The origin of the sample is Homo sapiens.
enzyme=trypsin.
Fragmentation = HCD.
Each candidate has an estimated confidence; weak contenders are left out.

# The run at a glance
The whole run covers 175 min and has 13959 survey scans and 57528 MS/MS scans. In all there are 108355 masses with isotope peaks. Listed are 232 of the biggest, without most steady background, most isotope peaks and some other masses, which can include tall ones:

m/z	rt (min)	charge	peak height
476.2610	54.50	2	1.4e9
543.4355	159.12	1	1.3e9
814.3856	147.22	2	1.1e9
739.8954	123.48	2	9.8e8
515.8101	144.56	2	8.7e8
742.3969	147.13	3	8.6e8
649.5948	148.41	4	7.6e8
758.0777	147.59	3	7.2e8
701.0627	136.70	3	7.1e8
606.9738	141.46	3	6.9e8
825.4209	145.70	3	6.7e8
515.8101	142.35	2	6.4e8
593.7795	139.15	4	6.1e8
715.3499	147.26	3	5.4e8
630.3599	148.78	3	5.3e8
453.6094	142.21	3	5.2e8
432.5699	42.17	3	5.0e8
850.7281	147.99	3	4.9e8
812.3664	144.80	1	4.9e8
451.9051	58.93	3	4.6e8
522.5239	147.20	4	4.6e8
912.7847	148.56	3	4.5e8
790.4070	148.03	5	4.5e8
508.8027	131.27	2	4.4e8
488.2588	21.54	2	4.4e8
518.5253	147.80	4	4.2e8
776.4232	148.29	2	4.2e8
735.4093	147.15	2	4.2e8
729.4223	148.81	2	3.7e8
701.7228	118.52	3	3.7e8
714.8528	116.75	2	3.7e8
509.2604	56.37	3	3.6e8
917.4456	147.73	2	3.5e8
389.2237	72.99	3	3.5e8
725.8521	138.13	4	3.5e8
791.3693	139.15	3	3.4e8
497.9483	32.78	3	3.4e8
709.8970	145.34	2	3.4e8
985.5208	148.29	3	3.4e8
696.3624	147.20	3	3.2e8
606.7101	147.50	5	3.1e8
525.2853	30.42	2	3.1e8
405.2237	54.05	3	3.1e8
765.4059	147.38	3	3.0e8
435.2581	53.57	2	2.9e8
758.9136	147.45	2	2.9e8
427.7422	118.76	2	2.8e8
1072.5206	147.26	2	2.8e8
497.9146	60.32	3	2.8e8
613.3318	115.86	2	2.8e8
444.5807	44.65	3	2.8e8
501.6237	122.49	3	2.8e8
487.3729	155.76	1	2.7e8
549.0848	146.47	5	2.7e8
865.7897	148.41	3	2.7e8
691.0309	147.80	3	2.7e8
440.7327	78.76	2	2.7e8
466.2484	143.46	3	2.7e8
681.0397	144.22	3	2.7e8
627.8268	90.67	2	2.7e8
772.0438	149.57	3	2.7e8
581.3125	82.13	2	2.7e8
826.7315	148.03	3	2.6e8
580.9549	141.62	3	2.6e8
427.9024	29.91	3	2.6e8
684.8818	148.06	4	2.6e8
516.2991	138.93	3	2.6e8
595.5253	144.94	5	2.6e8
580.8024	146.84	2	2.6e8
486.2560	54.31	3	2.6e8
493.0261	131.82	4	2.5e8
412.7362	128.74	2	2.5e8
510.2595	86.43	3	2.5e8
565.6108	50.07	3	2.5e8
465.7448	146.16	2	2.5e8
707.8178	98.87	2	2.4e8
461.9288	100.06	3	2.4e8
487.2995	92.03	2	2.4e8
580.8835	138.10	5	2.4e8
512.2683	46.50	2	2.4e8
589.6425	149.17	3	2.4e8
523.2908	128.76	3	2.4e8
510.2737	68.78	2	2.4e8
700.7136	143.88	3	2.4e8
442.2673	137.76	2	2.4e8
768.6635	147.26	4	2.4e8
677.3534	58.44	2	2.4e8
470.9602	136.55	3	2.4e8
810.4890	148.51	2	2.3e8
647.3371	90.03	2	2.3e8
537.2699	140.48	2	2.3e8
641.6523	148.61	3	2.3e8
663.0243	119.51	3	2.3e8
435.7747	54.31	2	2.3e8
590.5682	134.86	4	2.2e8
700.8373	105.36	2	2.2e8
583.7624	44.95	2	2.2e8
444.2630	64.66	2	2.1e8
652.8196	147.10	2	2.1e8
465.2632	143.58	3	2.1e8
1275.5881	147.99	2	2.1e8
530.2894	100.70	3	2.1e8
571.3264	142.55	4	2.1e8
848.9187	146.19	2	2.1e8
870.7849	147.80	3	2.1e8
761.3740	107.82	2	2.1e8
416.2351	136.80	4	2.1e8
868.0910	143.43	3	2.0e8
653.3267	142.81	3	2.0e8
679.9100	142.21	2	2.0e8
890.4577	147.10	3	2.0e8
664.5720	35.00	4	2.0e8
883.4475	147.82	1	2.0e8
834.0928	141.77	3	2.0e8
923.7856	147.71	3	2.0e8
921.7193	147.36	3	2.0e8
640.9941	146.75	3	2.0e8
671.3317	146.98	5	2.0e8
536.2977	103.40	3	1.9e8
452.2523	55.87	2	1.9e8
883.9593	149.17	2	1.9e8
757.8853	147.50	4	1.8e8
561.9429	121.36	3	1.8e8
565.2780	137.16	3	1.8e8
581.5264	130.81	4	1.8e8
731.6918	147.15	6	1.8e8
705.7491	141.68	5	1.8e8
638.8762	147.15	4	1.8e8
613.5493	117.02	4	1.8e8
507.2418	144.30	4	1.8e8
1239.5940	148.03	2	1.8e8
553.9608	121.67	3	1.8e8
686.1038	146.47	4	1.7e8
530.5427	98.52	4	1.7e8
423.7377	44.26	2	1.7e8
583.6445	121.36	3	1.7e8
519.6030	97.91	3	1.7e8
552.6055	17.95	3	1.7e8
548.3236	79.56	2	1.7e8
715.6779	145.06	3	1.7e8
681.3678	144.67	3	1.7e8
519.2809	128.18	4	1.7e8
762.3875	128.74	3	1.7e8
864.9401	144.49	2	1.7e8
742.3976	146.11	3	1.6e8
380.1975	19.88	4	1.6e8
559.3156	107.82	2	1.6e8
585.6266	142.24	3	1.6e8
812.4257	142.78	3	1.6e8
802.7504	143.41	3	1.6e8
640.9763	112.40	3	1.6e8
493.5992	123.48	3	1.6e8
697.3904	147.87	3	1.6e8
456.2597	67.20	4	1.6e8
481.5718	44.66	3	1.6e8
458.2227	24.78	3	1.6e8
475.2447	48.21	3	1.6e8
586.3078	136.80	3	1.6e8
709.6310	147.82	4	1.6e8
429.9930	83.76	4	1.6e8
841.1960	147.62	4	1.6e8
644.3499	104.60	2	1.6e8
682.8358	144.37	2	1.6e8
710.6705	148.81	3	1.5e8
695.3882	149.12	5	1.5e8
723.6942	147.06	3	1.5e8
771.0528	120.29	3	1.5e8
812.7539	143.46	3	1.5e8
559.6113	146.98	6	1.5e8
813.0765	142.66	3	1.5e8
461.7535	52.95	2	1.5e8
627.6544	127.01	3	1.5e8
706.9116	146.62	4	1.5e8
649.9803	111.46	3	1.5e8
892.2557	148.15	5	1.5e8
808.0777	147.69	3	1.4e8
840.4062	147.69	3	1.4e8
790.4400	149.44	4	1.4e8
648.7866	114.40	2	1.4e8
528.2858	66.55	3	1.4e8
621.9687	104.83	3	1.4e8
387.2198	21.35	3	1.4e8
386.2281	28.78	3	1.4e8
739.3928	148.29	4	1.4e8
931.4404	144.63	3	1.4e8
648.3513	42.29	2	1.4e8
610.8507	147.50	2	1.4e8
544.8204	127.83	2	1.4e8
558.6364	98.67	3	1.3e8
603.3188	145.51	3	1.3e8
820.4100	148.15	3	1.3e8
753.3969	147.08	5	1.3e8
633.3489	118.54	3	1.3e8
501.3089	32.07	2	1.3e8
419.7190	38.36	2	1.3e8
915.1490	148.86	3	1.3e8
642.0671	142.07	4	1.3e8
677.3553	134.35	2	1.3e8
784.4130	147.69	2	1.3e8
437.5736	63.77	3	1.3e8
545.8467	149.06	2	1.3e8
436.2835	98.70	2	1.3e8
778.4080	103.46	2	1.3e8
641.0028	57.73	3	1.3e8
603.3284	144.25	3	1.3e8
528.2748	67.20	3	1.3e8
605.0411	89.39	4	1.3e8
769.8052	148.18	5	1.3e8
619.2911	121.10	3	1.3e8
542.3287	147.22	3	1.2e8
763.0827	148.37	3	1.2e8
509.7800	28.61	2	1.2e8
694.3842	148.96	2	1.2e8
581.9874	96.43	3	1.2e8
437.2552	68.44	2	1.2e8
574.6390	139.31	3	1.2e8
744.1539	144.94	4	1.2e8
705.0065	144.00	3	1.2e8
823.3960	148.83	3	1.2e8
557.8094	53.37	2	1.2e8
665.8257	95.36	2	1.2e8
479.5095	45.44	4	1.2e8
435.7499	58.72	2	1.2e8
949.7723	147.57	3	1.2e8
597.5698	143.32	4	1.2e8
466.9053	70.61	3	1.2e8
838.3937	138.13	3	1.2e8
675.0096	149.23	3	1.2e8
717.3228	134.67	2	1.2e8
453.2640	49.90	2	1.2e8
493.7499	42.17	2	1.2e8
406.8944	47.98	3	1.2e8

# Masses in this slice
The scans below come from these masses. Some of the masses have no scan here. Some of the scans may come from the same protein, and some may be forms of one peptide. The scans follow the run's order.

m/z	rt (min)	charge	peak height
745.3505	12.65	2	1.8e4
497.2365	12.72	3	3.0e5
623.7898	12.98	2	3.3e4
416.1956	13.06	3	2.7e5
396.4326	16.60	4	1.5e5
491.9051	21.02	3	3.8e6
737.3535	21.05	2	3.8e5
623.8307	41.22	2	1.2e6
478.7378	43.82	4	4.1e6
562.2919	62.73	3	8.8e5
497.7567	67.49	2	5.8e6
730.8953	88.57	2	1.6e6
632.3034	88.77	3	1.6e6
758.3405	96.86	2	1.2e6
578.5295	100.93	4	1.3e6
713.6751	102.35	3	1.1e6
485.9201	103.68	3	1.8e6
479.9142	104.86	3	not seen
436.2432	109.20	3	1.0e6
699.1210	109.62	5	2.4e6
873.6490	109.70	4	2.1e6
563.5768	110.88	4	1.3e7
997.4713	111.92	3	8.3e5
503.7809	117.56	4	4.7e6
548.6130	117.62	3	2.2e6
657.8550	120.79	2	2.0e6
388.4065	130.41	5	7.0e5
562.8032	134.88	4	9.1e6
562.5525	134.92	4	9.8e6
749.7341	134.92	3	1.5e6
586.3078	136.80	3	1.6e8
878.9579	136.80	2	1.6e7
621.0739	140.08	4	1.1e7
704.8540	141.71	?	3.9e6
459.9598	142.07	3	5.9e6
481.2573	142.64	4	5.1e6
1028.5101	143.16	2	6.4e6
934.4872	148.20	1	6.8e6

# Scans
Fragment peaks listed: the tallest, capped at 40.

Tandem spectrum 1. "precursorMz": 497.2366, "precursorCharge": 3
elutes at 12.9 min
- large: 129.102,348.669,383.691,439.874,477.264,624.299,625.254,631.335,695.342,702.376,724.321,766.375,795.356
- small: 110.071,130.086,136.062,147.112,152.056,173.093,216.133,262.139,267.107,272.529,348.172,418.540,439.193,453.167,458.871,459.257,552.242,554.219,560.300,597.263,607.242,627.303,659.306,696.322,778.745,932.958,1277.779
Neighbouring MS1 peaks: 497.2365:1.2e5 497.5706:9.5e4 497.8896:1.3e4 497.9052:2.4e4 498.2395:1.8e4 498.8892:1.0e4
Peak annotations:
147.112  y1 +K
262.139  y2 +D
477.264  y4 +SK
624.299  y5 +M[+15.9949]
695.342  y6 +A
348.172  y6 2+
766.375  y7 +A
383.691  y7 2+
659.306  y12 2+
439.874  y12 3+
173.093  b2 +AT
439.193  b4 +HE
554.219  b5 +D
625.254  b6 +A
724.321  b7 +V
795.356  b8 +A
129.102  y1-H2O
130.086  y1-NH3
459.257  y4-H2O
560.300  y5-CH4SO
631.335  y6-CH4SO
702.376  y7-CH4SO
627.303  y12-CH4SO 2+
607.242  b6-H2O
597.263  a6
216.133  internal SK
267.107  internal HE
110.071  imm. H
Suggested sequence: ATHEDAVAAM[+15.9949]SKDK
Reliability: 99%

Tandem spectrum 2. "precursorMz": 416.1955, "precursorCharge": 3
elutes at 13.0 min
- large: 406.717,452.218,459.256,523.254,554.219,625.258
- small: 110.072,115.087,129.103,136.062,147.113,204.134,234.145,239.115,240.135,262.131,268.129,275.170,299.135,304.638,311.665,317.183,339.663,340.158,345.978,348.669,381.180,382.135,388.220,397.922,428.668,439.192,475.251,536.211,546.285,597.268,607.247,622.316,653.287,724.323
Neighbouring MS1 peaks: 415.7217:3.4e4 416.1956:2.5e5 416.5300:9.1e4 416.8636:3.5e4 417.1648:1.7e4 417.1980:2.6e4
Against scan 1, the neutral mass is about 243.12 Da lighter. Recurring here: that scan's b4, b5, b6, b7 and y1. Moved by the same mass, divided by the ion's charge: that scan's y4 to 234.145 (y2 here), y5 to 381.180 (y3 here), y6 to 452.218 (y4 here), y7 to 523.254 (y5 here), y7 2+ to 262.131 (y5 2+ here).
Peak annotations:
147.113  y1 +K
234.145  y2 +S
381.180  y3 +M[+15.9949]
452.218  y4 +A
523.254  y5 +A
262.131  y5 2+
622.316  y6 +V
311.665  y6 2+
439.192  b4
554.219  b5 +D
625.258  b6 +A
724.323  b7 +V
129.103  y1-H2O
317.183  y3-CH4SO
388.220  y4-CH4SO
459.256  y5-CH4SO
536.211  b5-H2O
607.247  b6-H2O
239.115  internal TH
382.135  internal HED
110.072  imm. H
Suggested sequence: ATHEDAVAAM[+15.9949]SK
Reliability: 99%

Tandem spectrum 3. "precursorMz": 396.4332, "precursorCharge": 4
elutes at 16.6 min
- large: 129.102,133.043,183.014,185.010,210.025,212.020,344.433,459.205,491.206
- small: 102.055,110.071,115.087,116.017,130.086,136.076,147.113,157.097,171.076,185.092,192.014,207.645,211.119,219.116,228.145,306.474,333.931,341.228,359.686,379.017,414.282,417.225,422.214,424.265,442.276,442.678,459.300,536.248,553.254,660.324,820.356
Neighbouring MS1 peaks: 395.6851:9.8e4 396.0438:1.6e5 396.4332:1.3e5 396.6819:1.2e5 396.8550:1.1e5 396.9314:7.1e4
Peak annotations:
147.113  y1 +K
442.678  y6 2+
491.206  y7 2+ +P
228.145  b2 +AR
341.228  b3 +L
442.276  b4 +T
129.102  y1-H2O
130.086  y1-NH3
660.324  y5-CH4SO
820.356  y6-CH4SO
459.205  y7-CH4SO 2+
211.119  b2-NH3
424.265  b4-H2O
414.282  a4
133.043  imm. C(cam)
Suggested sequence: ARLTC[+57.0215]PC[+57.0215]C[+57.0215]NM[+15.9949]RK
Reliability: 95%

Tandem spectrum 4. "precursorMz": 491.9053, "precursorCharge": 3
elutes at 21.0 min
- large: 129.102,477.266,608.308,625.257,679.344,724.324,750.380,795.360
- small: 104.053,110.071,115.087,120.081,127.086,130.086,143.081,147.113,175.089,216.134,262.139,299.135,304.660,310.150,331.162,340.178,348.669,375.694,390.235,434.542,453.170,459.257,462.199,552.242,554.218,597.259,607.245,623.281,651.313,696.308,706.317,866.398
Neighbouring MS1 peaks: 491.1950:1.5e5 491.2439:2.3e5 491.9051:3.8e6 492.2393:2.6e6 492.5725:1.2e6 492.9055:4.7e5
Compared with scan 1, the neutral mass is about 15.99 Da lighter. Recurring here: that scan's b5, b6, b7, b8, y1, y2 and y4. Shifted by that mass, divided by the ion's charge: that scan's y5 to 608.308, y6 to 679.344, y6 2+ to 340.178, y7 to 750.380, y7 2+ to 375.694.
Peak annotations:
147.113  y1 +K
262.139  y2 +D
390.235  y3 +K
477.266  y4 +S
608.308  y5 +M
304.660  y5 2+
679.344  y6 +A
340.178  y6 2+
750.380  y7 +A
375.694  y7 2+
651.313  y12 2+
434.542  y12 3+
310.150  b3 +ATH
554.218  b5 +ED
625.257  b6 +A
724.324  b7 +V
795.360  b8 +A
866.398  b9 +A
129.102  y1-H2O
130.086  y1-NH3
459.257  y4-H2O
607.245  b6-H2O
706.317  b7-H2O
597.259  a6
115.087  internal AA-CO
143.081  internal AA
216.134  internal SK
331.162  internal SKD
453.170  internal HEDA
462.199  internal MSKD
104.053  imm. M
110.071  imm. H
Suggested sequence: ATHEDAVAAMSKDK
Reliability: 99%

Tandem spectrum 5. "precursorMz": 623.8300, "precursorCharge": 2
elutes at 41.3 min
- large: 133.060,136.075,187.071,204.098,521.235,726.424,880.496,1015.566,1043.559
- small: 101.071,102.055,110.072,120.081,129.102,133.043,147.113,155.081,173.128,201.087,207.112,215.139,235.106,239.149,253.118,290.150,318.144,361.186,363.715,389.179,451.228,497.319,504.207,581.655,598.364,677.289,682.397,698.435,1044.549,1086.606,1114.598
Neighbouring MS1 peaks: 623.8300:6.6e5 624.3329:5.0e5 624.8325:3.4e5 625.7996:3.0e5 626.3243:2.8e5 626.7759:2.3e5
Peak annotations:
133.060  y1 +N
204.098  y2 +A
521.235  y5 +PGY
497.319  b4
598.364  b5 +T
726.424  b6 +Q
363.715  b6 2+
880.496  b8 +PG
1043.559  b9 +Y
1114.598  b10 +A
187.071  y2-NH3
504.207  y5-NH3
239.149  b2-NH3
1015.566  a9
1086.606  a10
155.081  internal PG
207.112  internal YA-CO
235.106  internal YA
318.144  internal PGY
389.179  internal PGYA
101.071  imm. Q
136.075  imm. Y
Suggested sequence: VRIQTQPGYAN
Reliability: 99%

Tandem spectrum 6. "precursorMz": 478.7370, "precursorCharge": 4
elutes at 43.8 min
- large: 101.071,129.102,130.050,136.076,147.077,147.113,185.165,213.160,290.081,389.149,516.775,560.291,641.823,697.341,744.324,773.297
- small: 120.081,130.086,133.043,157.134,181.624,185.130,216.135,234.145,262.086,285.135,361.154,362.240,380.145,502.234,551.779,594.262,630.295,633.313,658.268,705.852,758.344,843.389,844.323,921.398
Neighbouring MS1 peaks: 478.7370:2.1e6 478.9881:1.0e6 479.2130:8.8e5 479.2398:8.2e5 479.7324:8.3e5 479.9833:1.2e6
Peak annotations:
147.113  y1 +K
362.240  y3 +SK
181.624  y3 2+
516.775  y9 2+
560.291  y10 2+ +S
641.823  y11 2+ +Y
705.852  y12 2+ +Q
290.081  b2 +C[+57.0215]E
389.149  b3 +V
502.234  b4 +L
630.295  b5 +Q
129.102  y1-H2O
130.086  y1-NH3
551.779  y10-NH3 2+
633.313  y11-NH3 2+
697.341  y12-NH3 2+
133.043  a1
262.086  a2
361.154  a3
185.165  internal VL-CO
213.160  internal VL
216.135  internal SK
101.071  imm. Q
136.076  imm. Y
Suggested sequence: C[+57.0215]EVLQYSAREAQDSKK
Reliability: 99%

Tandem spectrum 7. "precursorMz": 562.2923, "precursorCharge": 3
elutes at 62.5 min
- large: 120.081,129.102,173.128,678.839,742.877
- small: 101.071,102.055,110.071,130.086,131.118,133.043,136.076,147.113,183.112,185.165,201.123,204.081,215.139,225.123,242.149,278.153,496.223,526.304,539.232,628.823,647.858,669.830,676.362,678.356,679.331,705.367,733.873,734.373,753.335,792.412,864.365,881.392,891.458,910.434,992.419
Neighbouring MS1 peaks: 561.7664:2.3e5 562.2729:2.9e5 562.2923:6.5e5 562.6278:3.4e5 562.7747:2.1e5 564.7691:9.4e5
Peak annotations:
147.113  y1 +K
628.823  y10 2+
678.356  y11 2+ +V
742.877  y12 2+ +E
792.412  y13 2+ +V
201.123  b2 +TV
129.102  y1-H2O
130.086  y1-NH3
733.873  y12-H2O 2+
183.112  b2-H2O
173.128  a2
102.055  imm. E
120.081  imm. F
136.076  imm. Y
734.373  y12-H2O 2+ iso1
Suggested sequence: TVEVGRAYFETERK
Reliability: 90%

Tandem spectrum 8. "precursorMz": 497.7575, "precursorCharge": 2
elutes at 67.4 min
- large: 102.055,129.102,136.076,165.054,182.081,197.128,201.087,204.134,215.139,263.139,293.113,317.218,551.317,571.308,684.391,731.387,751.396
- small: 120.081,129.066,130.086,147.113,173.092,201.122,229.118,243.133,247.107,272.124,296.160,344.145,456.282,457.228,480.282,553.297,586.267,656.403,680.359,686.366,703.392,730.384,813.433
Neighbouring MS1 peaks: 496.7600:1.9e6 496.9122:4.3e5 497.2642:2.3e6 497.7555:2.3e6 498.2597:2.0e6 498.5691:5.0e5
Peak annotations:
182.081  y1 +Y
456.282  b4
571.308  b5 +D
684.391  b6 +I
813.433  b7 +E
293.113  y2-H2O
553.297  b5-H2O
344.145  internal VED
457.228  internal VEDI
102.055  imm. E
136.076  imm. Y
Suggested sequence: KVVEDIEY
Reliability: 98%

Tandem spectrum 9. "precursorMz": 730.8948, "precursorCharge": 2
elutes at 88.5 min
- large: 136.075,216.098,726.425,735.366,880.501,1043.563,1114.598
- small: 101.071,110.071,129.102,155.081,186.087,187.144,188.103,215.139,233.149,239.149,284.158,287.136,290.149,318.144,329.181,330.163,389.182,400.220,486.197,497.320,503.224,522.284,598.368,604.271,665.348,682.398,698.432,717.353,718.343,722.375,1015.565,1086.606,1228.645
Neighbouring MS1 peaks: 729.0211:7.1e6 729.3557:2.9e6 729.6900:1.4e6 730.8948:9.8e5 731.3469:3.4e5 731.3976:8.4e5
Compared with scan 5, this peptide measures about 214.13 Da heavier. Shared peaks include that scan's b4, b5, b6, b8, b9 and b10. Shifted by that mass: that scan's y5 to 735.366 (y7 here).
Peak annotations:
233.149  y2 +TL
735.366  y7
497.320  b4
598.368  b5 +T
726.425  b6 +Q
880.501  b8 +PG
1043.563  b9 +Y
522.284  b9 2+
1114.598  b10 +A
1228.645  b11 +N
665.348  b12 2+ +T
215.139  y2-H2O
329.181  y3-H2O
330.163  y3-NH3
400.220  y4-H2O
717.353  y7-H2O
718.343  y7-NH3
239.149  b2-NH3
698.432  a6
1015.565  a9
1086.606  a10
722.375  precursor-NH3 2+
155.081  internal PG
186.087  internal AN
188.103  internal NT-CO
216.098  internal NT
287.136  internal ANT
318.144  internal PGY
389.182  internal PGYA
503.224  internal PGYAN
604.271  internal PGYANT
101.071  imm. Q
136.075  imm. Y
Suggested sequence: VRIQTQPGYANTL
Reliability: 99%

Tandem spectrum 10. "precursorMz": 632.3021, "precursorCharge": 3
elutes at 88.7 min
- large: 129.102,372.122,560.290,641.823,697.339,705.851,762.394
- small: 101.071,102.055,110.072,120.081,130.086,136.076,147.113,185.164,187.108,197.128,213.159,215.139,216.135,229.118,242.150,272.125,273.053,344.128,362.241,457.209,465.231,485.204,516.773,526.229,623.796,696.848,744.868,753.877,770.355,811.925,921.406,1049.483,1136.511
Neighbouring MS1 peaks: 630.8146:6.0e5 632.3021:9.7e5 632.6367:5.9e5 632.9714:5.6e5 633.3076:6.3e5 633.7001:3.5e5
Compared with scan 6, this peptide measures about 17.03 Da lighter. Shared peaks include scan 6's y1, y3, y9 2+, y10 2+, y11 2+ and y12 2+. Moved by the same mass: that scan's b2 to 273.053, b3 to 372.122, b4 to 485.204.
Peak annotations:
147.113  y1 +K
362.241  y3 +SK
516.773  y9 2+
560.290  y10 2+ +S
641.823  y11 2+ +Y
705.851  y12 2+ +Q
762.394  y13 2+ +L
811.925  y14 2+ +V
273.053  b2 +C[+39.9949]E
372.122  b3 +V
485.204  b4 +L
129.102  y1-H2O
130.086  y1-NH3
696.848  y12-H2O 2+
697.339  y12-NH3 2+
753.877  y13-NH3 2+
344.128  a3
457.209  a4
185.164  internal VL-CO
213.159  internal VL
216.135  internal SK
229.118  internal EV
242.150  internal LQ
101.071  imm. Q
102.055  imm. E
136.076  imm. Y
Suggested sequence: C[+39.9949]EVLQYSAREAQDSKK
Reliability: 75%

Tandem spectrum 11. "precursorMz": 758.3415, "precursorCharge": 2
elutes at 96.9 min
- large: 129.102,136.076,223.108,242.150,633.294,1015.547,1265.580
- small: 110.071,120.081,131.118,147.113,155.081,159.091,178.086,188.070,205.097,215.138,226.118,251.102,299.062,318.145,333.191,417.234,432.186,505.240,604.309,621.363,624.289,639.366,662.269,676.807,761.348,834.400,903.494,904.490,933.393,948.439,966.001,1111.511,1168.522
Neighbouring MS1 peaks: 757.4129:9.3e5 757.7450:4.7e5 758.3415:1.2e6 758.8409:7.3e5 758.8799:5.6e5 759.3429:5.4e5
Peak annotations:
205.097  y1 +W
333.191  y2 +K
505.240  y4 +GD
604.309  y5 +V
834.400  y7 +TE
948.439  y8 +N
1111.511  y9 +Y
1168.522  y10 +G
1265.580  y11 +P
633.294  y11 2+
676.807  y12 2+ +S
251.102  b2 +YS
624.289  y11-H2O 2+
223.108  a2
155.081  internal PG
318.145  internal PGY
432.186  internal PGYN
136.076  imm. Y
159.091  imm. W
Suggested sequence: YSPGYNTEVGDKW
Reliability: 99%

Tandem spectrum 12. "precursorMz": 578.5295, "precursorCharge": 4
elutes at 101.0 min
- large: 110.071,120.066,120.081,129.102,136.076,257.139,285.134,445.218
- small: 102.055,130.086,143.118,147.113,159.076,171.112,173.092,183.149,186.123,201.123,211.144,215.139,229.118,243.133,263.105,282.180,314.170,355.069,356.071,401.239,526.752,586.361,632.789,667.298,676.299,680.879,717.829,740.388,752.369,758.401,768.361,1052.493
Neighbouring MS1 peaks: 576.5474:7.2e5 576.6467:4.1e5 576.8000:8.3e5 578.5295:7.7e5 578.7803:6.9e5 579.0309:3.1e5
Peak annotations:
120.066  y1 +T
401.239  y4 +PLA
586.361  y6 +GK
758.401  y8 +GD
285.134  b2 +HF
752.369  b7
445.218  b8 2+ +H
1052.493  b9 +Y
526.752  b9 2+
632.789  b11 2+ +PD
676.299  b12 2+ +S
102.055  y1-H2O
173.092  y2-H2O
740.388  y8-H2O
667.298  b12-H2O 2+
717.829  b13-H2O 2+
257.139  a2
143.118  internal GI-CO
159.076  internal TG
171.112  internal GI
183.149  internal PL-CO
186.123  internal GK
211.144  internal PL
282.180  internal PLA
110.071  imm. H
120.081  imm. F
136.076  imm. Y
Suggested sequence: HFPEAGIHYPDSTTGDGKPLAT
Reliability: 90%

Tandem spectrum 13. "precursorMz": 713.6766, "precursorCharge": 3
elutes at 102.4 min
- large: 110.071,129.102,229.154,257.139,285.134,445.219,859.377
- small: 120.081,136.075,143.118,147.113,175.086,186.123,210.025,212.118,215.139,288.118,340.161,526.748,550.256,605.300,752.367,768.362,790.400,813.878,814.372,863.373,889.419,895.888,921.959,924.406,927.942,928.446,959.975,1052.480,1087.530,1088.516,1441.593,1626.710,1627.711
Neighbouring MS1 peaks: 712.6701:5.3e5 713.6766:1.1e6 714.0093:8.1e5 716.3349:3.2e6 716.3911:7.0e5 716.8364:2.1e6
Relative to scan 12, the neutral mass is about 172.08 Da lighter. The peaks in common include scan 12's b2, b7, b8 2+, b9 and b9 2+. Shifted by that mass: that scan's y4 to 229.154 (y2 here).
Peak annotations:
229.154  y2 +PL
1087.530  y11
927.942  y18 2+
285.134  b2 +HF
752.367  b7
889.419  b8 +H
445.219  b8 2+
1052.480  b9 +Y
526.748  b9 2+
863.373  b16 2+
768.362  b14-H2O 2+
257.139  a2
186.123  internal GK
605.300  internal PEAGIH
110.071  imm. H
120.081  imm. F
136.075  imm. Y
928.446  y18 2+ iso1
Suggested sequence: HFPEAGIHYPDSTTGDGKPL
Reliability: 85%

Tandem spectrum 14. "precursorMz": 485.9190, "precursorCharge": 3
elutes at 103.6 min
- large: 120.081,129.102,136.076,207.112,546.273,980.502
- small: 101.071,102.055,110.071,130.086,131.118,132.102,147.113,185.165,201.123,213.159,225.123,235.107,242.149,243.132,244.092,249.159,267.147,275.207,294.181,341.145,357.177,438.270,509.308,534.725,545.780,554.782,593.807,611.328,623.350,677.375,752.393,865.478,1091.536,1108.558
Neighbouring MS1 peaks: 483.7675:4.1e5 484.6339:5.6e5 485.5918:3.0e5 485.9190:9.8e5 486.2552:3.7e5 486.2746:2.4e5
Peak annotations:
147.113  y1 +K
275.207  y2 +K
438.270  y3 +Y
509.308  y4 +A
623.350  y5 +N
752.393  y6 +E
865.478  y7 +I
980.502  y8 +D
1108.558  y9 +Q
554.782  y9 2+
611.328  y10 2+ +L
235.107  b2 +AY
129.102  y1-H2O
130.086  y1-NH3
1091.536  y9-NH3
545.780  y9-H2O 2+
546.273  y9-NH3 2+
207.112  a2
225.123  internal IE-H2O
242.149  internal LQ
243.132  internal IE
244.092  internal QD
357.177  internal LQD
101.071  imm. Q
102.055  imm. E
136.076  imm. Y
Suggested sequence: AYLQDIENAYKK
Reliability: 99%

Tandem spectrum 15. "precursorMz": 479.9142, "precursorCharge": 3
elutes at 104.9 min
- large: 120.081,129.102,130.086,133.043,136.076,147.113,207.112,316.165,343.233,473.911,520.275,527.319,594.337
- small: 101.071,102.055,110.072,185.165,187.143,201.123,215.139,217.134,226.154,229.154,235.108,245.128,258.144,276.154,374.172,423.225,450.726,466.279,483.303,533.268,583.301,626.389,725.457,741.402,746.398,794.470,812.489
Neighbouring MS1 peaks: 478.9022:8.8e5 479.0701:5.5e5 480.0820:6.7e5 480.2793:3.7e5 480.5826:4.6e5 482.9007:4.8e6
Peak annotations:
147.113  y1 +K
276.154  y2 +E
423.225  y3 +F
520.275  y4 +P
483.303  b4
129.102  y1-H2O
130.086  y1-NH3
258.144  y2-H2O
466.279  b4-NH3
594.337  b5-NH3
741.402  b6-NH3
450.726  b7-H2O 2+
101.071  a1
473.911  precursor-H2O 3+
217.134  internal PF-CO
245.128  internal PF
374.172  internal PFE
102.055  imm. E
120.081  imm. F
133.043  imm. C(cam)
Suggested sequence: QVRVQFC[+57.0215]PFEK
Reliability: 99%

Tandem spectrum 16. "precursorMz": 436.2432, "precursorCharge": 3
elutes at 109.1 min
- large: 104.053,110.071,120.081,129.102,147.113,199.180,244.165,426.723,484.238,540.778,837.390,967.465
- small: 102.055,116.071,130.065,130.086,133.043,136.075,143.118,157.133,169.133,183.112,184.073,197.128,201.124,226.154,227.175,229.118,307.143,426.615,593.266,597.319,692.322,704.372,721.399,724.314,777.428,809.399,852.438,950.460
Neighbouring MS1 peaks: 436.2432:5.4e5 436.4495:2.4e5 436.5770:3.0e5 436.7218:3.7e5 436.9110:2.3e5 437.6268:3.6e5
Peak annotations:
147.113  y1 +K
244.165  y2 +P
721.399  y6
852.438  y7 +M
426.723  y7 2+
967.465  y8 +D
484.238  y8 2+
540.778  y9 2+ +L
597.319  y10 2+ +L
227.175  b2 +LL
129.102  y1-H2O
130.086  y1-NH3
226.154  y2-H2O
704.372  y6-NH3
199.180  a2
201.124  internal LD-CO
229.118  internal LD
104.053  imm. M
136.075  imm. Y
Suggested sequence: LLLDMYRSAPK
Reliability: 99%

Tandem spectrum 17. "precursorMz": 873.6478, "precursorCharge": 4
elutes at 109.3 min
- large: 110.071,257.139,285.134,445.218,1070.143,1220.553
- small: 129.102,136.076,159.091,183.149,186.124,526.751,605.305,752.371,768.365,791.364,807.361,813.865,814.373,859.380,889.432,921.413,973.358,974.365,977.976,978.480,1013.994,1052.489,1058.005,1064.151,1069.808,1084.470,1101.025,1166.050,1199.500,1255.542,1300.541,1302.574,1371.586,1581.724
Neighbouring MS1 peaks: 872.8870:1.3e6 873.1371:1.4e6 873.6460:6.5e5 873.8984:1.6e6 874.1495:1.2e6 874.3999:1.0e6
Relative to scan 12, this peptide measures about 1180.47 Da heavier. Recurring here: that scan's b2, b7, b8 2+, b9 and b9 2+. Shifted by that mass: scan 12's y1 to 1300.541 (y11 here), y4 to 1581.724 (y14 here).
Peak annotations:
807.361  y7
921.413  y8 +N
1084.470  y9 +Y
1199.500  y10 +D
1300.541  y11 +T
1371.586  y12 +A
1581.724  y14 +PL
791.364  y14 2+
1220.553  y23 2+
1069.808  y30 3+
285.134  b2 +HF
752.371  b7
889.432  b8 +H
445.218  b8 2+
1052.489  b9 +Y
526.751  b9 2+
129.102  y1-H2O
257.139  a2
186.124  internal GK
605.305  internal PEAGIH
110.071  imm. H
136.076  imm. Y
1070.143  y30 3+ iso1
Suggested sequence: HFPEAGIHYPDSTTGDGKPLATDYNGNC[+57.0215]SLEK
Reliability: 90%

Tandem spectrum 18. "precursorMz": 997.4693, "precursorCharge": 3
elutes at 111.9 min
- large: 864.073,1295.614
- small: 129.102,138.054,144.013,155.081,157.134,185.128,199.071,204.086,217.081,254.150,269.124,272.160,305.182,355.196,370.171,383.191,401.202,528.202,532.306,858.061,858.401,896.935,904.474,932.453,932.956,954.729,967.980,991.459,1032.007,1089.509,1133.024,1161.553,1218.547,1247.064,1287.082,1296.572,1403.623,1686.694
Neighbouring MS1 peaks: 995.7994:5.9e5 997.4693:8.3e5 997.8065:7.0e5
Peak annotations:
305.182  y3 +GTK
532.306  y5 +LN
904.474  y8 +SWV
896.935  y17 2+
932.453  y18 2+ +A
967.980  y19 2+ +A
1032.007  y21 2+ +AG
1089.509  y22 2+ +D
1133.024  y23 2+ +S
1161.553  y24 2+ +G
1247.064  y26 2+ +GN
1295.614  y27 2+ +P
1403.623  y29 2+ +SE
185.128  b2 +AL
272.160  b3 +S
401.202  b4 +E
129.102  y1-H2O
1287.082  y27-NH3 2+
254.150  b3-H2O
383.191  b4-H2O
157.134  a2
991.459  precursor-H2O 3+
155.081  internal PG
199.071  internal SE-H2O
217.081  internal SE
269.124  internal PGN
528.202  internal PGNGSD
932.956  y18 2+ iso1
Suggested sequence: ALSEPGNGSDAGAASTTARAEGDSWVLNGTK
Reliability: 90%

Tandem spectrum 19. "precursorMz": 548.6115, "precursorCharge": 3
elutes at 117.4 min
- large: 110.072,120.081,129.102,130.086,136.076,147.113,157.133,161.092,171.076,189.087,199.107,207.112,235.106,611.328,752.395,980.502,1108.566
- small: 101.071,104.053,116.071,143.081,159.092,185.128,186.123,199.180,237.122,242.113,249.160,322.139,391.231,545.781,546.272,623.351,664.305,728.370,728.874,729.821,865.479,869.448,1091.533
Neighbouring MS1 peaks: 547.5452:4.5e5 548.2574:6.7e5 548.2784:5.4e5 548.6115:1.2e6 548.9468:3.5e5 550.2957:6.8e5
Compared with scan 14, the neutral mass is about 188.08 Da heavier. Recurring here: that scan's y1, y5, y6, y7, y8, y9 and y10 2+.
Peak annotations:
147.113  y1 +K
623.351  y5
752.395  y6 +E
865.479  y7 +I
980.502  y8 +D
1108.566  y9 +Q
611.328  y10 2+ +L
728.370  y12 2+ +AY
189.087  b2 +TS
129.102  y1-H2O
130.086  y1-NH3
1091.533  y9-NH3
545.781  y9-H2O 2+
546.272  y9-NH3 2+
171.076  b2-H2O
242.113  b3-H2O
161.092  a2
207.112  internal AY-CO
235.106  internal AY
322.139  internal SAY
101.071  imm. Q
136.076  imm. Y
728.874  y12 2+ iso1
Suggested sequence: TSAYLQDIENAYKK
Reliability: 99%

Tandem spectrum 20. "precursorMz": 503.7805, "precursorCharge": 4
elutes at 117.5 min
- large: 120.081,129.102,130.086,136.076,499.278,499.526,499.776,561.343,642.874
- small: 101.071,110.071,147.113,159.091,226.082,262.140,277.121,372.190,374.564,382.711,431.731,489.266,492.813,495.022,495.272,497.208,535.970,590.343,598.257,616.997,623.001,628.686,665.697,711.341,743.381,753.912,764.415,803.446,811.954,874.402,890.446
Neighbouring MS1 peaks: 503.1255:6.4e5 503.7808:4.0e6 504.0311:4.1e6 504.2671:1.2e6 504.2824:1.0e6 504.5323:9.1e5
Peak annotations:
147.113  y1 +K
262.140  y2 +D
489.266  y4 +VQ
492.813  y8 2+
561.343  y9 2+ +H
374.564  y9 3+
642.874  y10 2+ +Y
590.343  y14 3+
628.686  y15 3+ +D
811.954  b13 2+
129.102  y1-H2O
130.086  y1-NH3
372.190  y3-H2O
226.082  b2-H2O
497.208  b4-NH3
598.257  b5-NH3
711.341  b6-NH3
874.402  b7-NH3
753.912  b12-NH3 2+
803.446  b13-NH3 2+
101.071  a1
499.278  precursor-H2O 4+
499.526  precursor-NH3 4+
110.071  imm. H
136.076  imm. Y
499.776  precursor-NH3 4+ iso1
Suggested sequence: QDNRTLYHLRLLVQDK
Reliability: 99%

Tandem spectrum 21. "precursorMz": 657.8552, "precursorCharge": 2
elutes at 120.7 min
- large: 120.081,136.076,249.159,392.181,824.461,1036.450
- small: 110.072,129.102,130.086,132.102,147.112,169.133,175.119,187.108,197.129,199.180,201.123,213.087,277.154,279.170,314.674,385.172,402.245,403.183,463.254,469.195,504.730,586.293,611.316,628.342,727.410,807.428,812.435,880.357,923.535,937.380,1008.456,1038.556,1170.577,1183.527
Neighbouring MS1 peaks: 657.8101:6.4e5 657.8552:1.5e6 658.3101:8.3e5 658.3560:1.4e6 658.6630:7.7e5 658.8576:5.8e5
Peak annotations:
175.119  y1 +R
402.245  y3 +VQ
628.342  y5 +PE
314.674  y5 2+
727.410  y6 +V
824.461  y7 +P
923.535  y8 +V
1038.556  y9 +D
277.154  b2 +YI
392.181  b3 +D
611.316  y5-NH3
807.428  y7-NH3
249.159  a2
169.133  internal VP-CO
197.129  internal VP
136.076  imm. Y
Suggested sequence: YIDVPVPEVQR
Reliability: 99%

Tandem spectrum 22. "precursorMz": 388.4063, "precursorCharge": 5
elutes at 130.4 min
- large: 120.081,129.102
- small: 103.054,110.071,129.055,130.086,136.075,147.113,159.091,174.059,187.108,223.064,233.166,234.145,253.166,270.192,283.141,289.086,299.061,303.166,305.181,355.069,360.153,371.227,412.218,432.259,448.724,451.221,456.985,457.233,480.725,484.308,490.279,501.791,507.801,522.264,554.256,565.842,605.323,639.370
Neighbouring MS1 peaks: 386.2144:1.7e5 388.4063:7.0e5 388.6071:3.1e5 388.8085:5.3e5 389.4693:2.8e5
Peak annotations:
147.113  y1 +K
234.145  y2 +S
305.181  y3 +A
605.323  y6 +GDK
303.166  y6 2+
270.192  b2 +LR
490.279  b4 +YG
480.725  b7 2+ +M[+15.9949]WH
554.256  b8 2+ +F
129.102  y1-H2O
130.086  y1-NH3
253.166  b2-NH3
110.071  imm. H
120.081  imm. F
136.075  imm. Y
159.091  imm. W
Suggested sequence: LRYGM[+15.9949]WHFLLGDKASK
Reliability: 98%

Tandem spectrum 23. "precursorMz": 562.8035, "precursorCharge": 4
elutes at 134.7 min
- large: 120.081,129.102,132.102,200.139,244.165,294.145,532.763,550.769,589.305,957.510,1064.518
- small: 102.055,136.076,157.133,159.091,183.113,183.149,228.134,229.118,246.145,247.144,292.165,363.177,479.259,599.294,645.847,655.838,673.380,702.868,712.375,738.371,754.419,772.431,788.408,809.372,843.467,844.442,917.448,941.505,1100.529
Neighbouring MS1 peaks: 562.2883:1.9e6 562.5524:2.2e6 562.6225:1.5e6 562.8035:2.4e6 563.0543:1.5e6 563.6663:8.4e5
Peak annotations:
244.165  y2 +PK
673.380  y5 +C[+57.0215]RI
788.408  y6 +D
917.448  y7 +E
1064.518  y8 +F
532.763  y8 2+
589.305  y9 2+ +I
645.847  y10 2+ +L
702.868  y11 2+ +N
772.431  b8
843.467  b9 +A
957.510  b10 +N
479.259  b10 2+
129.102  y1-H2O
754.419  b8-H2O
200.139  internal NL-CO
228.134  internal NL
102.055  imm. E
120.081  imm. F
Suggested sequence: LGIRGSSTANLIFEDC[+57.0215]RIPK via the M+1 peak
Reliability: 90%

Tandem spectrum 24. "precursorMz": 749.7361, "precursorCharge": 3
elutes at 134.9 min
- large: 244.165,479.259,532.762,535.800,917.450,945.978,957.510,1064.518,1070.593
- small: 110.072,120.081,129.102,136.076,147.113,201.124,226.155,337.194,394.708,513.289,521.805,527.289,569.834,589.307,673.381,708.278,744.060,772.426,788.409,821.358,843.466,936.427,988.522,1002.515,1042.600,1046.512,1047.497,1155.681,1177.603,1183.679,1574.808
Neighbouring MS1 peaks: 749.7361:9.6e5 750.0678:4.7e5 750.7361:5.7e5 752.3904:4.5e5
Peak annotations:
147.113  y1 +K
244.165  y2 +P
673.381  y5 +C[+57.0215]RI
337.194  y5 2+
788.409  y6 +D
394.708  y6 2+
917.450  y7 +E
1064.518  y8 +F
532.762  y8 2+
1177.603  y9 +I
589.307  y9 2+
772.426  b8
843.466  b9 +A
957.510  b10 +N
479.259  b10 2+
1070.593  b11 +L
535.800  b11 2+
1183.679  b12 +I
1574.808  b15 +FED
945.978  b17 2+ +C[+57.0215]R
1002.515  b18 2+ +I
129.102  y1-H2O
226.155  y2-H2O
1046.512  y8-H2O
1047.497  y8-NH3
527.289  b11-NH3 2+
1042.600  a11
1155.681  a12
744.060  precursor-NH3 3+
120.081  imm. F
Suggested sequence: LGIRGSSTANLIFEDC[+57.0215]RIPK
Reliability: 99%

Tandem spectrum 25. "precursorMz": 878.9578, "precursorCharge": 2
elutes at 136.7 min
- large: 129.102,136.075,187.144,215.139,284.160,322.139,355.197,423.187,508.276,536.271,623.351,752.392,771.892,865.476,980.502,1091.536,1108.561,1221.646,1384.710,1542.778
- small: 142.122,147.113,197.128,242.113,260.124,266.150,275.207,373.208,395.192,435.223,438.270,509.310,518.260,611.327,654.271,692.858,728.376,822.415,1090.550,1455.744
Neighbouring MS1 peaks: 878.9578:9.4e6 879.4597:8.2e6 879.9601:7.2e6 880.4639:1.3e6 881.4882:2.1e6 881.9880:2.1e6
Against scan 19, this peptide measures about 113.09 Da heavier. Recurring here: scan 19's y1, y5, y6, y7, y8, y9, y10 2+ and y12 2+.
Peak annotations:
147.113  y1 +K
275.207  y2 +K
438.270  y3 +Y
509.310  y4 +A
623.351  y5 +N
752.392  y6 +E
865.476  y7 +I
980.502  y8 +D
1108.561  y9 +Q
1221.646  y10 +L
611.327  y10 2+
1384.710  y11 +Y
692.858  y11 2+
1455.744  y12 +A
728.376  y12 2+
1542.778  y13 +S
771.892  y13 2+
822.415  y14 2+ +T
215.139  b2 +IT
373.208  b4 +SA
536.271  b5 +Y
129.102  y1-H2O
1090.550  y9-H2O
1091.536  y9-NH3
197.128  b2-H2O
284.160  b3-H2O
355.197  b4-H2O
518.260  b5-H2O
187.144  a2
508.276  a5
242.113  internal TSA-H2O
260.124  internal TSA
322.139  internal SAY
423.187  internal TSAY
435.223  internal SAYL
136.075  imm. Y
Suggested sequence: ITSAYLQDIENAYKK
Reliability: 99%

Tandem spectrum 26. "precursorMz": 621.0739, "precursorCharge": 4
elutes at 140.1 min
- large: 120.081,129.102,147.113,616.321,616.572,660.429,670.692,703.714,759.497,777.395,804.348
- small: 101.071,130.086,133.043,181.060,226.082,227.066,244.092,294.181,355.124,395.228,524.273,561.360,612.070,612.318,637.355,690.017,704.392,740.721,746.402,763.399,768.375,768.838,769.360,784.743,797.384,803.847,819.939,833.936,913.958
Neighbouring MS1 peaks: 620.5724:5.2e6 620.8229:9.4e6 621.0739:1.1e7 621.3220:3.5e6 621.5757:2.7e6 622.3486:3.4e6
Peak annotations:
147.113  y1 +K
294.181  y2 +F
395.228  y3 +T
524.273  y4 +E
637.355  y5 +L
797.384  y6 +C[+57.0215]
670.692  y17 3+
703.714  y18 3+ +V
746.402  y19 3+ +Q
784.743  y20 3+ +D
244.092  b2 +QD
129.102  y1-H2O
130.086  y1-NH3
226.082  b2-H2O
227.066  b2-NH3
355.124  b3-NH3
612.318  b10-NH3 2+
777.395  b14-NH3 2+
833.936  b15-NH3 2+
913.958  b16-NH3 2+
101.071  a1
616.321  precursor-H2O 4+
616.572  precursor-NH3 4+
120.081  imm. F
133.043  imm. C(cam)
Suggested sequence: QDQVC[+57.0215]IARLRTAGTIC[+57.0215]LETFK via the M+1 peak
Reliability: 99%

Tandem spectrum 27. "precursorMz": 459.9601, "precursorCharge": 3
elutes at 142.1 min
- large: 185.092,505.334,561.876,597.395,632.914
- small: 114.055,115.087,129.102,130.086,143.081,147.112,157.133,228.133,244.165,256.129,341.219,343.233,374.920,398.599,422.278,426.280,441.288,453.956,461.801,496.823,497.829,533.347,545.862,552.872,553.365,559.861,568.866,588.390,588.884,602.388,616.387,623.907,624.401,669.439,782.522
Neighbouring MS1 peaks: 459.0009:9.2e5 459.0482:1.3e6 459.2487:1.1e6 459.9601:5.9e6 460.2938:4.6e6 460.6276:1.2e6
Peak annotations:
147.112  y1 +K
343.233  y3 +PV
669.439  y6 +GLR
782.522  y7 +L
505.334  y9 2+ +AR
561.876  y10 2+ +L
374.920  y10 3+
597.395  y11 2+ +A
398.599  y11 3+
632.914  y12 2+ +A
422.278  y12 3+
114.055  b1 +[+42.0106]-A
185.092  b2 +A
256.129  b3 +A
616.387  b12 2+
129.102  y1-H2O
130.086  y1-NH3
496.823  y9-NH3 2+
553.365  y10-NH3 2+
588.884  y11-NH3 2+
624.401  y12-NH3 2+
228.133  a3
453.956  precursor-H2O 3+
115.087  internal AA-CO
143.081  internal AA
Suggested sequence: [+42.0106]-AAALARLGLRPVK
Reliability: 99%

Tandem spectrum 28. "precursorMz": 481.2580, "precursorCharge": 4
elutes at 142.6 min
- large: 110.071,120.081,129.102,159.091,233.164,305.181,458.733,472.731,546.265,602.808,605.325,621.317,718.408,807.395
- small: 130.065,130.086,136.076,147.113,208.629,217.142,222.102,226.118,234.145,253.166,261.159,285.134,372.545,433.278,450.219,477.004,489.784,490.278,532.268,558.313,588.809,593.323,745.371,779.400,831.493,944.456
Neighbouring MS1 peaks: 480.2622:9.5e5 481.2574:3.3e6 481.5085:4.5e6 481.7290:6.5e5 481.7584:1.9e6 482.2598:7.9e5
Relative to scan 22, the neutral mass is about 15.99 Da lighter. Recurring here: that scan's b4, y1, y2, y3 and y6. Shifted by that mass, divided by the ion's charge: that scan's b7 2+ to 472.731, b8 2+ to 546.265.
Peak annotations:
147.113  y1 +K
234.145  y2 +S
305.181  y3 +A
433.278  y4 +K
217.142  y4 2+
605.325  y6 +GD
718.408  y7 +L
831.493  y8 +L
489.784  y9 2+ +F
558.313  y10 2+ +H
372.545  y10 3+
490.278  b4
621.317  b5 +M
807.395  b6 +W
944.456  b7 +H
472.731  b7 2+
546.265  b8 2+ +F
602.808  b9 2+ +L
745.371  b12 2+ +LGD
129.102  y1-H2O
130.086  y1-NH3
208.629  y4-NH3 2+
253.166  b2-NH3
593.323  a5
779.400  a6
477.004  precursor-NH3 4+
233.164  internal FL-CO
261.159  internal FL
285.134  internal HF
110.071  imm. H
120.081  imm. F
136.076  imm. Y
159.091  imm. W
Suggested sequence: LRYGMWHFLLGDKASK
Reliability: 99%

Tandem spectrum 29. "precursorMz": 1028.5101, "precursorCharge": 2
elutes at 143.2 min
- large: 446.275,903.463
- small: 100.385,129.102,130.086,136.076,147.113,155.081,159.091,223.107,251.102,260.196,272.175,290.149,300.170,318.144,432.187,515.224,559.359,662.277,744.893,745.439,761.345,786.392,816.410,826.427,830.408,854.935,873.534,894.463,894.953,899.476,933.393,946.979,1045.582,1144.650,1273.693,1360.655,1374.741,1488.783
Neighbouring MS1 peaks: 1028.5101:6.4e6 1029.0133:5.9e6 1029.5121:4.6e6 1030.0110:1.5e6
Against scan 11, the neutral mass is about 540.34 Da heavier. Shared peaks include scan 11's b2. Moved by the same mass: that scan's y1 to 745.439 (y5 here), y2 to 873.534 (y6 here), y4 to 1045.582 (y8 here), y5 to 1144.650 (y9 here), y7 to 1374.741 (y11 here).
Peak annotations:
147.113  y1 +K
260.196  y2 +L
446.275  y3 +W
559.359  y4 +I
745.439  y5 +W
873.534  y6 +K
1045.582  y8 +GD
1144.650  y9 +V
1273.693  y10 +E
1374.741  y11 +T
1488.783  y12 +N
744.893  y12 2+
826.427  y13 2+ +Y
854.935  y14 2+ +G
903.463  y15 2+ +P
946.979  y16 2+ +S
251.102  b2 +YS
129.102  y1-H2O
130.086  y1-NH3
894.463  y15-H2O 2+
894.953  y15-NH3 2+
223.107  a2
155.081  internal PG
272.175  internal WI-CO
300.170  internal WI
318.144  internal PGY
432.187  internal PGYN
662.277  internal PGYNTE
136.076  imm. Y
159.091  imm. W
Suggested sequence: YSPGYNTEVGDKWIWLK
Reliability: 99%

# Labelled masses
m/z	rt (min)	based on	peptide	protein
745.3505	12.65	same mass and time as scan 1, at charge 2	ATHEDAVAAM[+15.9949]SKDK	HNRNPH1
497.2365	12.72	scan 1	ATHEDAVAAM[+15.9949]SKDK	HNRNPH1
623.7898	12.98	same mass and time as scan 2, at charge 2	ATHEDAVAAM[+15.9949]SK	HNRNPH1
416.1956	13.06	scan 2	ATHEDAVAAM[+15.9949]SK	HNRNPH1
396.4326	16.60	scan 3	ARLTC[+57.0215]PC[+57.0215]C[+57.0215]NM[+15.9949]RK	RNF20
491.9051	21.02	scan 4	ATHEDAVAAMSKDK	HNRNPH1
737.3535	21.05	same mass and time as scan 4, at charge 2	ATHEDAVAAMSKDK	HNRNPH1
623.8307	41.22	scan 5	VRIQTQPGYAN	SLC25A3
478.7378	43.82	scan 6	C[+57.0215]EVLQYSAREAQDSKK	NDUFA10
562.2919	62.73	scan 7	TVEVGRAYFETERK	GSPT2
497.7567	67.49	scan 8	KVVEDIEY	NDUFA10
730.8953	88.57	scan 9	VRIQTQPGYANTL	SLC25A3
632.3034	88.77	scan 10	C[+39.9949]EVLQYSAREAQDSKK (uncertain)	NDUFA10, if the peptide is right
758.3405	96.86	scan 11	YSPGYNTEVGDKW	NDUFA10
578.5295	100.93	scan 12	HFPEAGIHYPDSTTGDGKPLAT	NDUFA10
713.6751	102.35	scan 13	HFPEAGIHYPDSTTGDGKPL	NDUFA10
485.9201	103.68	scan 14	AYLQDIENAYKK	NDUFA10
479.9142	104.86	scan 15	QVRVQFC[+57.0215]PFEK	MRPL53
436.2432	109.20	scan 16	LLLDMYRSAPK	RNF20
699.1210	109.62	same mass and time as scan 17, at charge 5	HFPEAGIHYPDSTTGDGKPLATDYNGNC[+57.0215]SLEK	NDUFA10
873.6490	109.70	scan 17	HFPEAGIHYPDSTTGDGKPLATDYNGNC[+57.0215]SLEK	NDUFA10
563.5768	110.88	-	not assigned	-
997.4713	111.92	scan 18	ALSEPGNGSDAGAASTTARAEGDSWVLNGTK	ACADS
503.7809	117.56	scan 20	QDNRTLYHLRLLVQDK	NDUFA10
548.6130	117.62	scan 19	TSAYLQDIENAYKK	NDUFA10
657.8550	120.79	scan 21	YIDVPVPEVQR	NDUFA10
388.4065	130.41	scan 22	LRYGM[+15.9949]WHFLLGDKASK	NDUFA10
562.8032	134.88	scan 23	LGIRGSSTANLIFEDC[+57.0215]RIPK via the M+1 peak	ACADS
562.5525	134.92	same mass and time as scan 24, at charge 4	LGIRGSSTANLIFEDC[+57.0215]RIPK	ACADS
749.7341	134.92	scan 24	LGIRGSSTANLIFEDC[+57.0215]RIPK	ACADS
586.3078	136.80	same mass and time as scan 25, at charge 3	ITSAYLQDIENAYKK	NDUFA10
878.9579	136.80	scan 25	ITSAYLQDIENAYKK	NDUFA10
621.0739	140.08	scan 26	QDQVC[+57.0215]IARLRTAGTIC[+57.0215]LETFK via the M+1 peak	GSPT2 (or a close relative)
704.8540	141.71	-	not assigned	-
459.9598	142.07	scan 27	[+42.0106]-AAALARLGLRPVK	MRPL53
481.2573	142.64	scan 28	LRYGMWHFLLGDKASK	NDUFA10
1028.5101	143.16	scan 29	YSPGYNTEVGDKWIWLK	NDUFA10
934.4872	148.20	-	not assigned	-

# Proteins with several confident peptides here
- Scans 1, 2 and 4: 2 peptides of Heterogeneous nuclear ribonucleoprotein H (HNRNPH1, P31943). These scans cover residues 336-349 of its 449 residues.
- Scans 3 and 16: 2 peptides of E3 ubiquitin-protein ligase BRE1A (RNF20, Q5VTR2). These scans cover residues 645-655 and 918-929 of its 975 residues.
- Scans 5 and 9: 2 peptides of Solute carrier family 25 member 3 (SLC25A3, Q00325). These scans cover residues 188-200 of its 362 residues.
- Scans 6, 8, 11, 12, 13, 14, 17, 19, 20, 21, 22, 25, 28 and 29: 13 peptides of NADH dehydrogenase [ubiquinone] 1 alpha subcomplex subunit 10, mitochondrial (NDUFA10, O95299). These scans cover residues 36-51, 85-116, 206-216, 229-243, 253-275, 286-301 and 339-355 of its 355 residues. Scan 10 may belong here too.
- Scans 7 and 26: 2 peptides of Eukaryotic peptide chain release factor GTP-binding subunit ERF3B (GSPT2, Q8IYD1). These scans cover residues 268-281 and 578-598 of its 628 residues. 1 of the peptides could also come from a close relative.
- Scans 15 and 27: 2 peptides of Large ribosomal subunit protein mL53 (MRPL53, Q96EL3). These scans cover residues 2-25 of its 112 residues.
- Scans 18, 23 and 24: 2 peptides of Short-chain specific acyl-CoA dehydrogenase, mitochondrial (ACADS, P16219). These scans cover residues 153-183 and 231-250 of its 412 residues.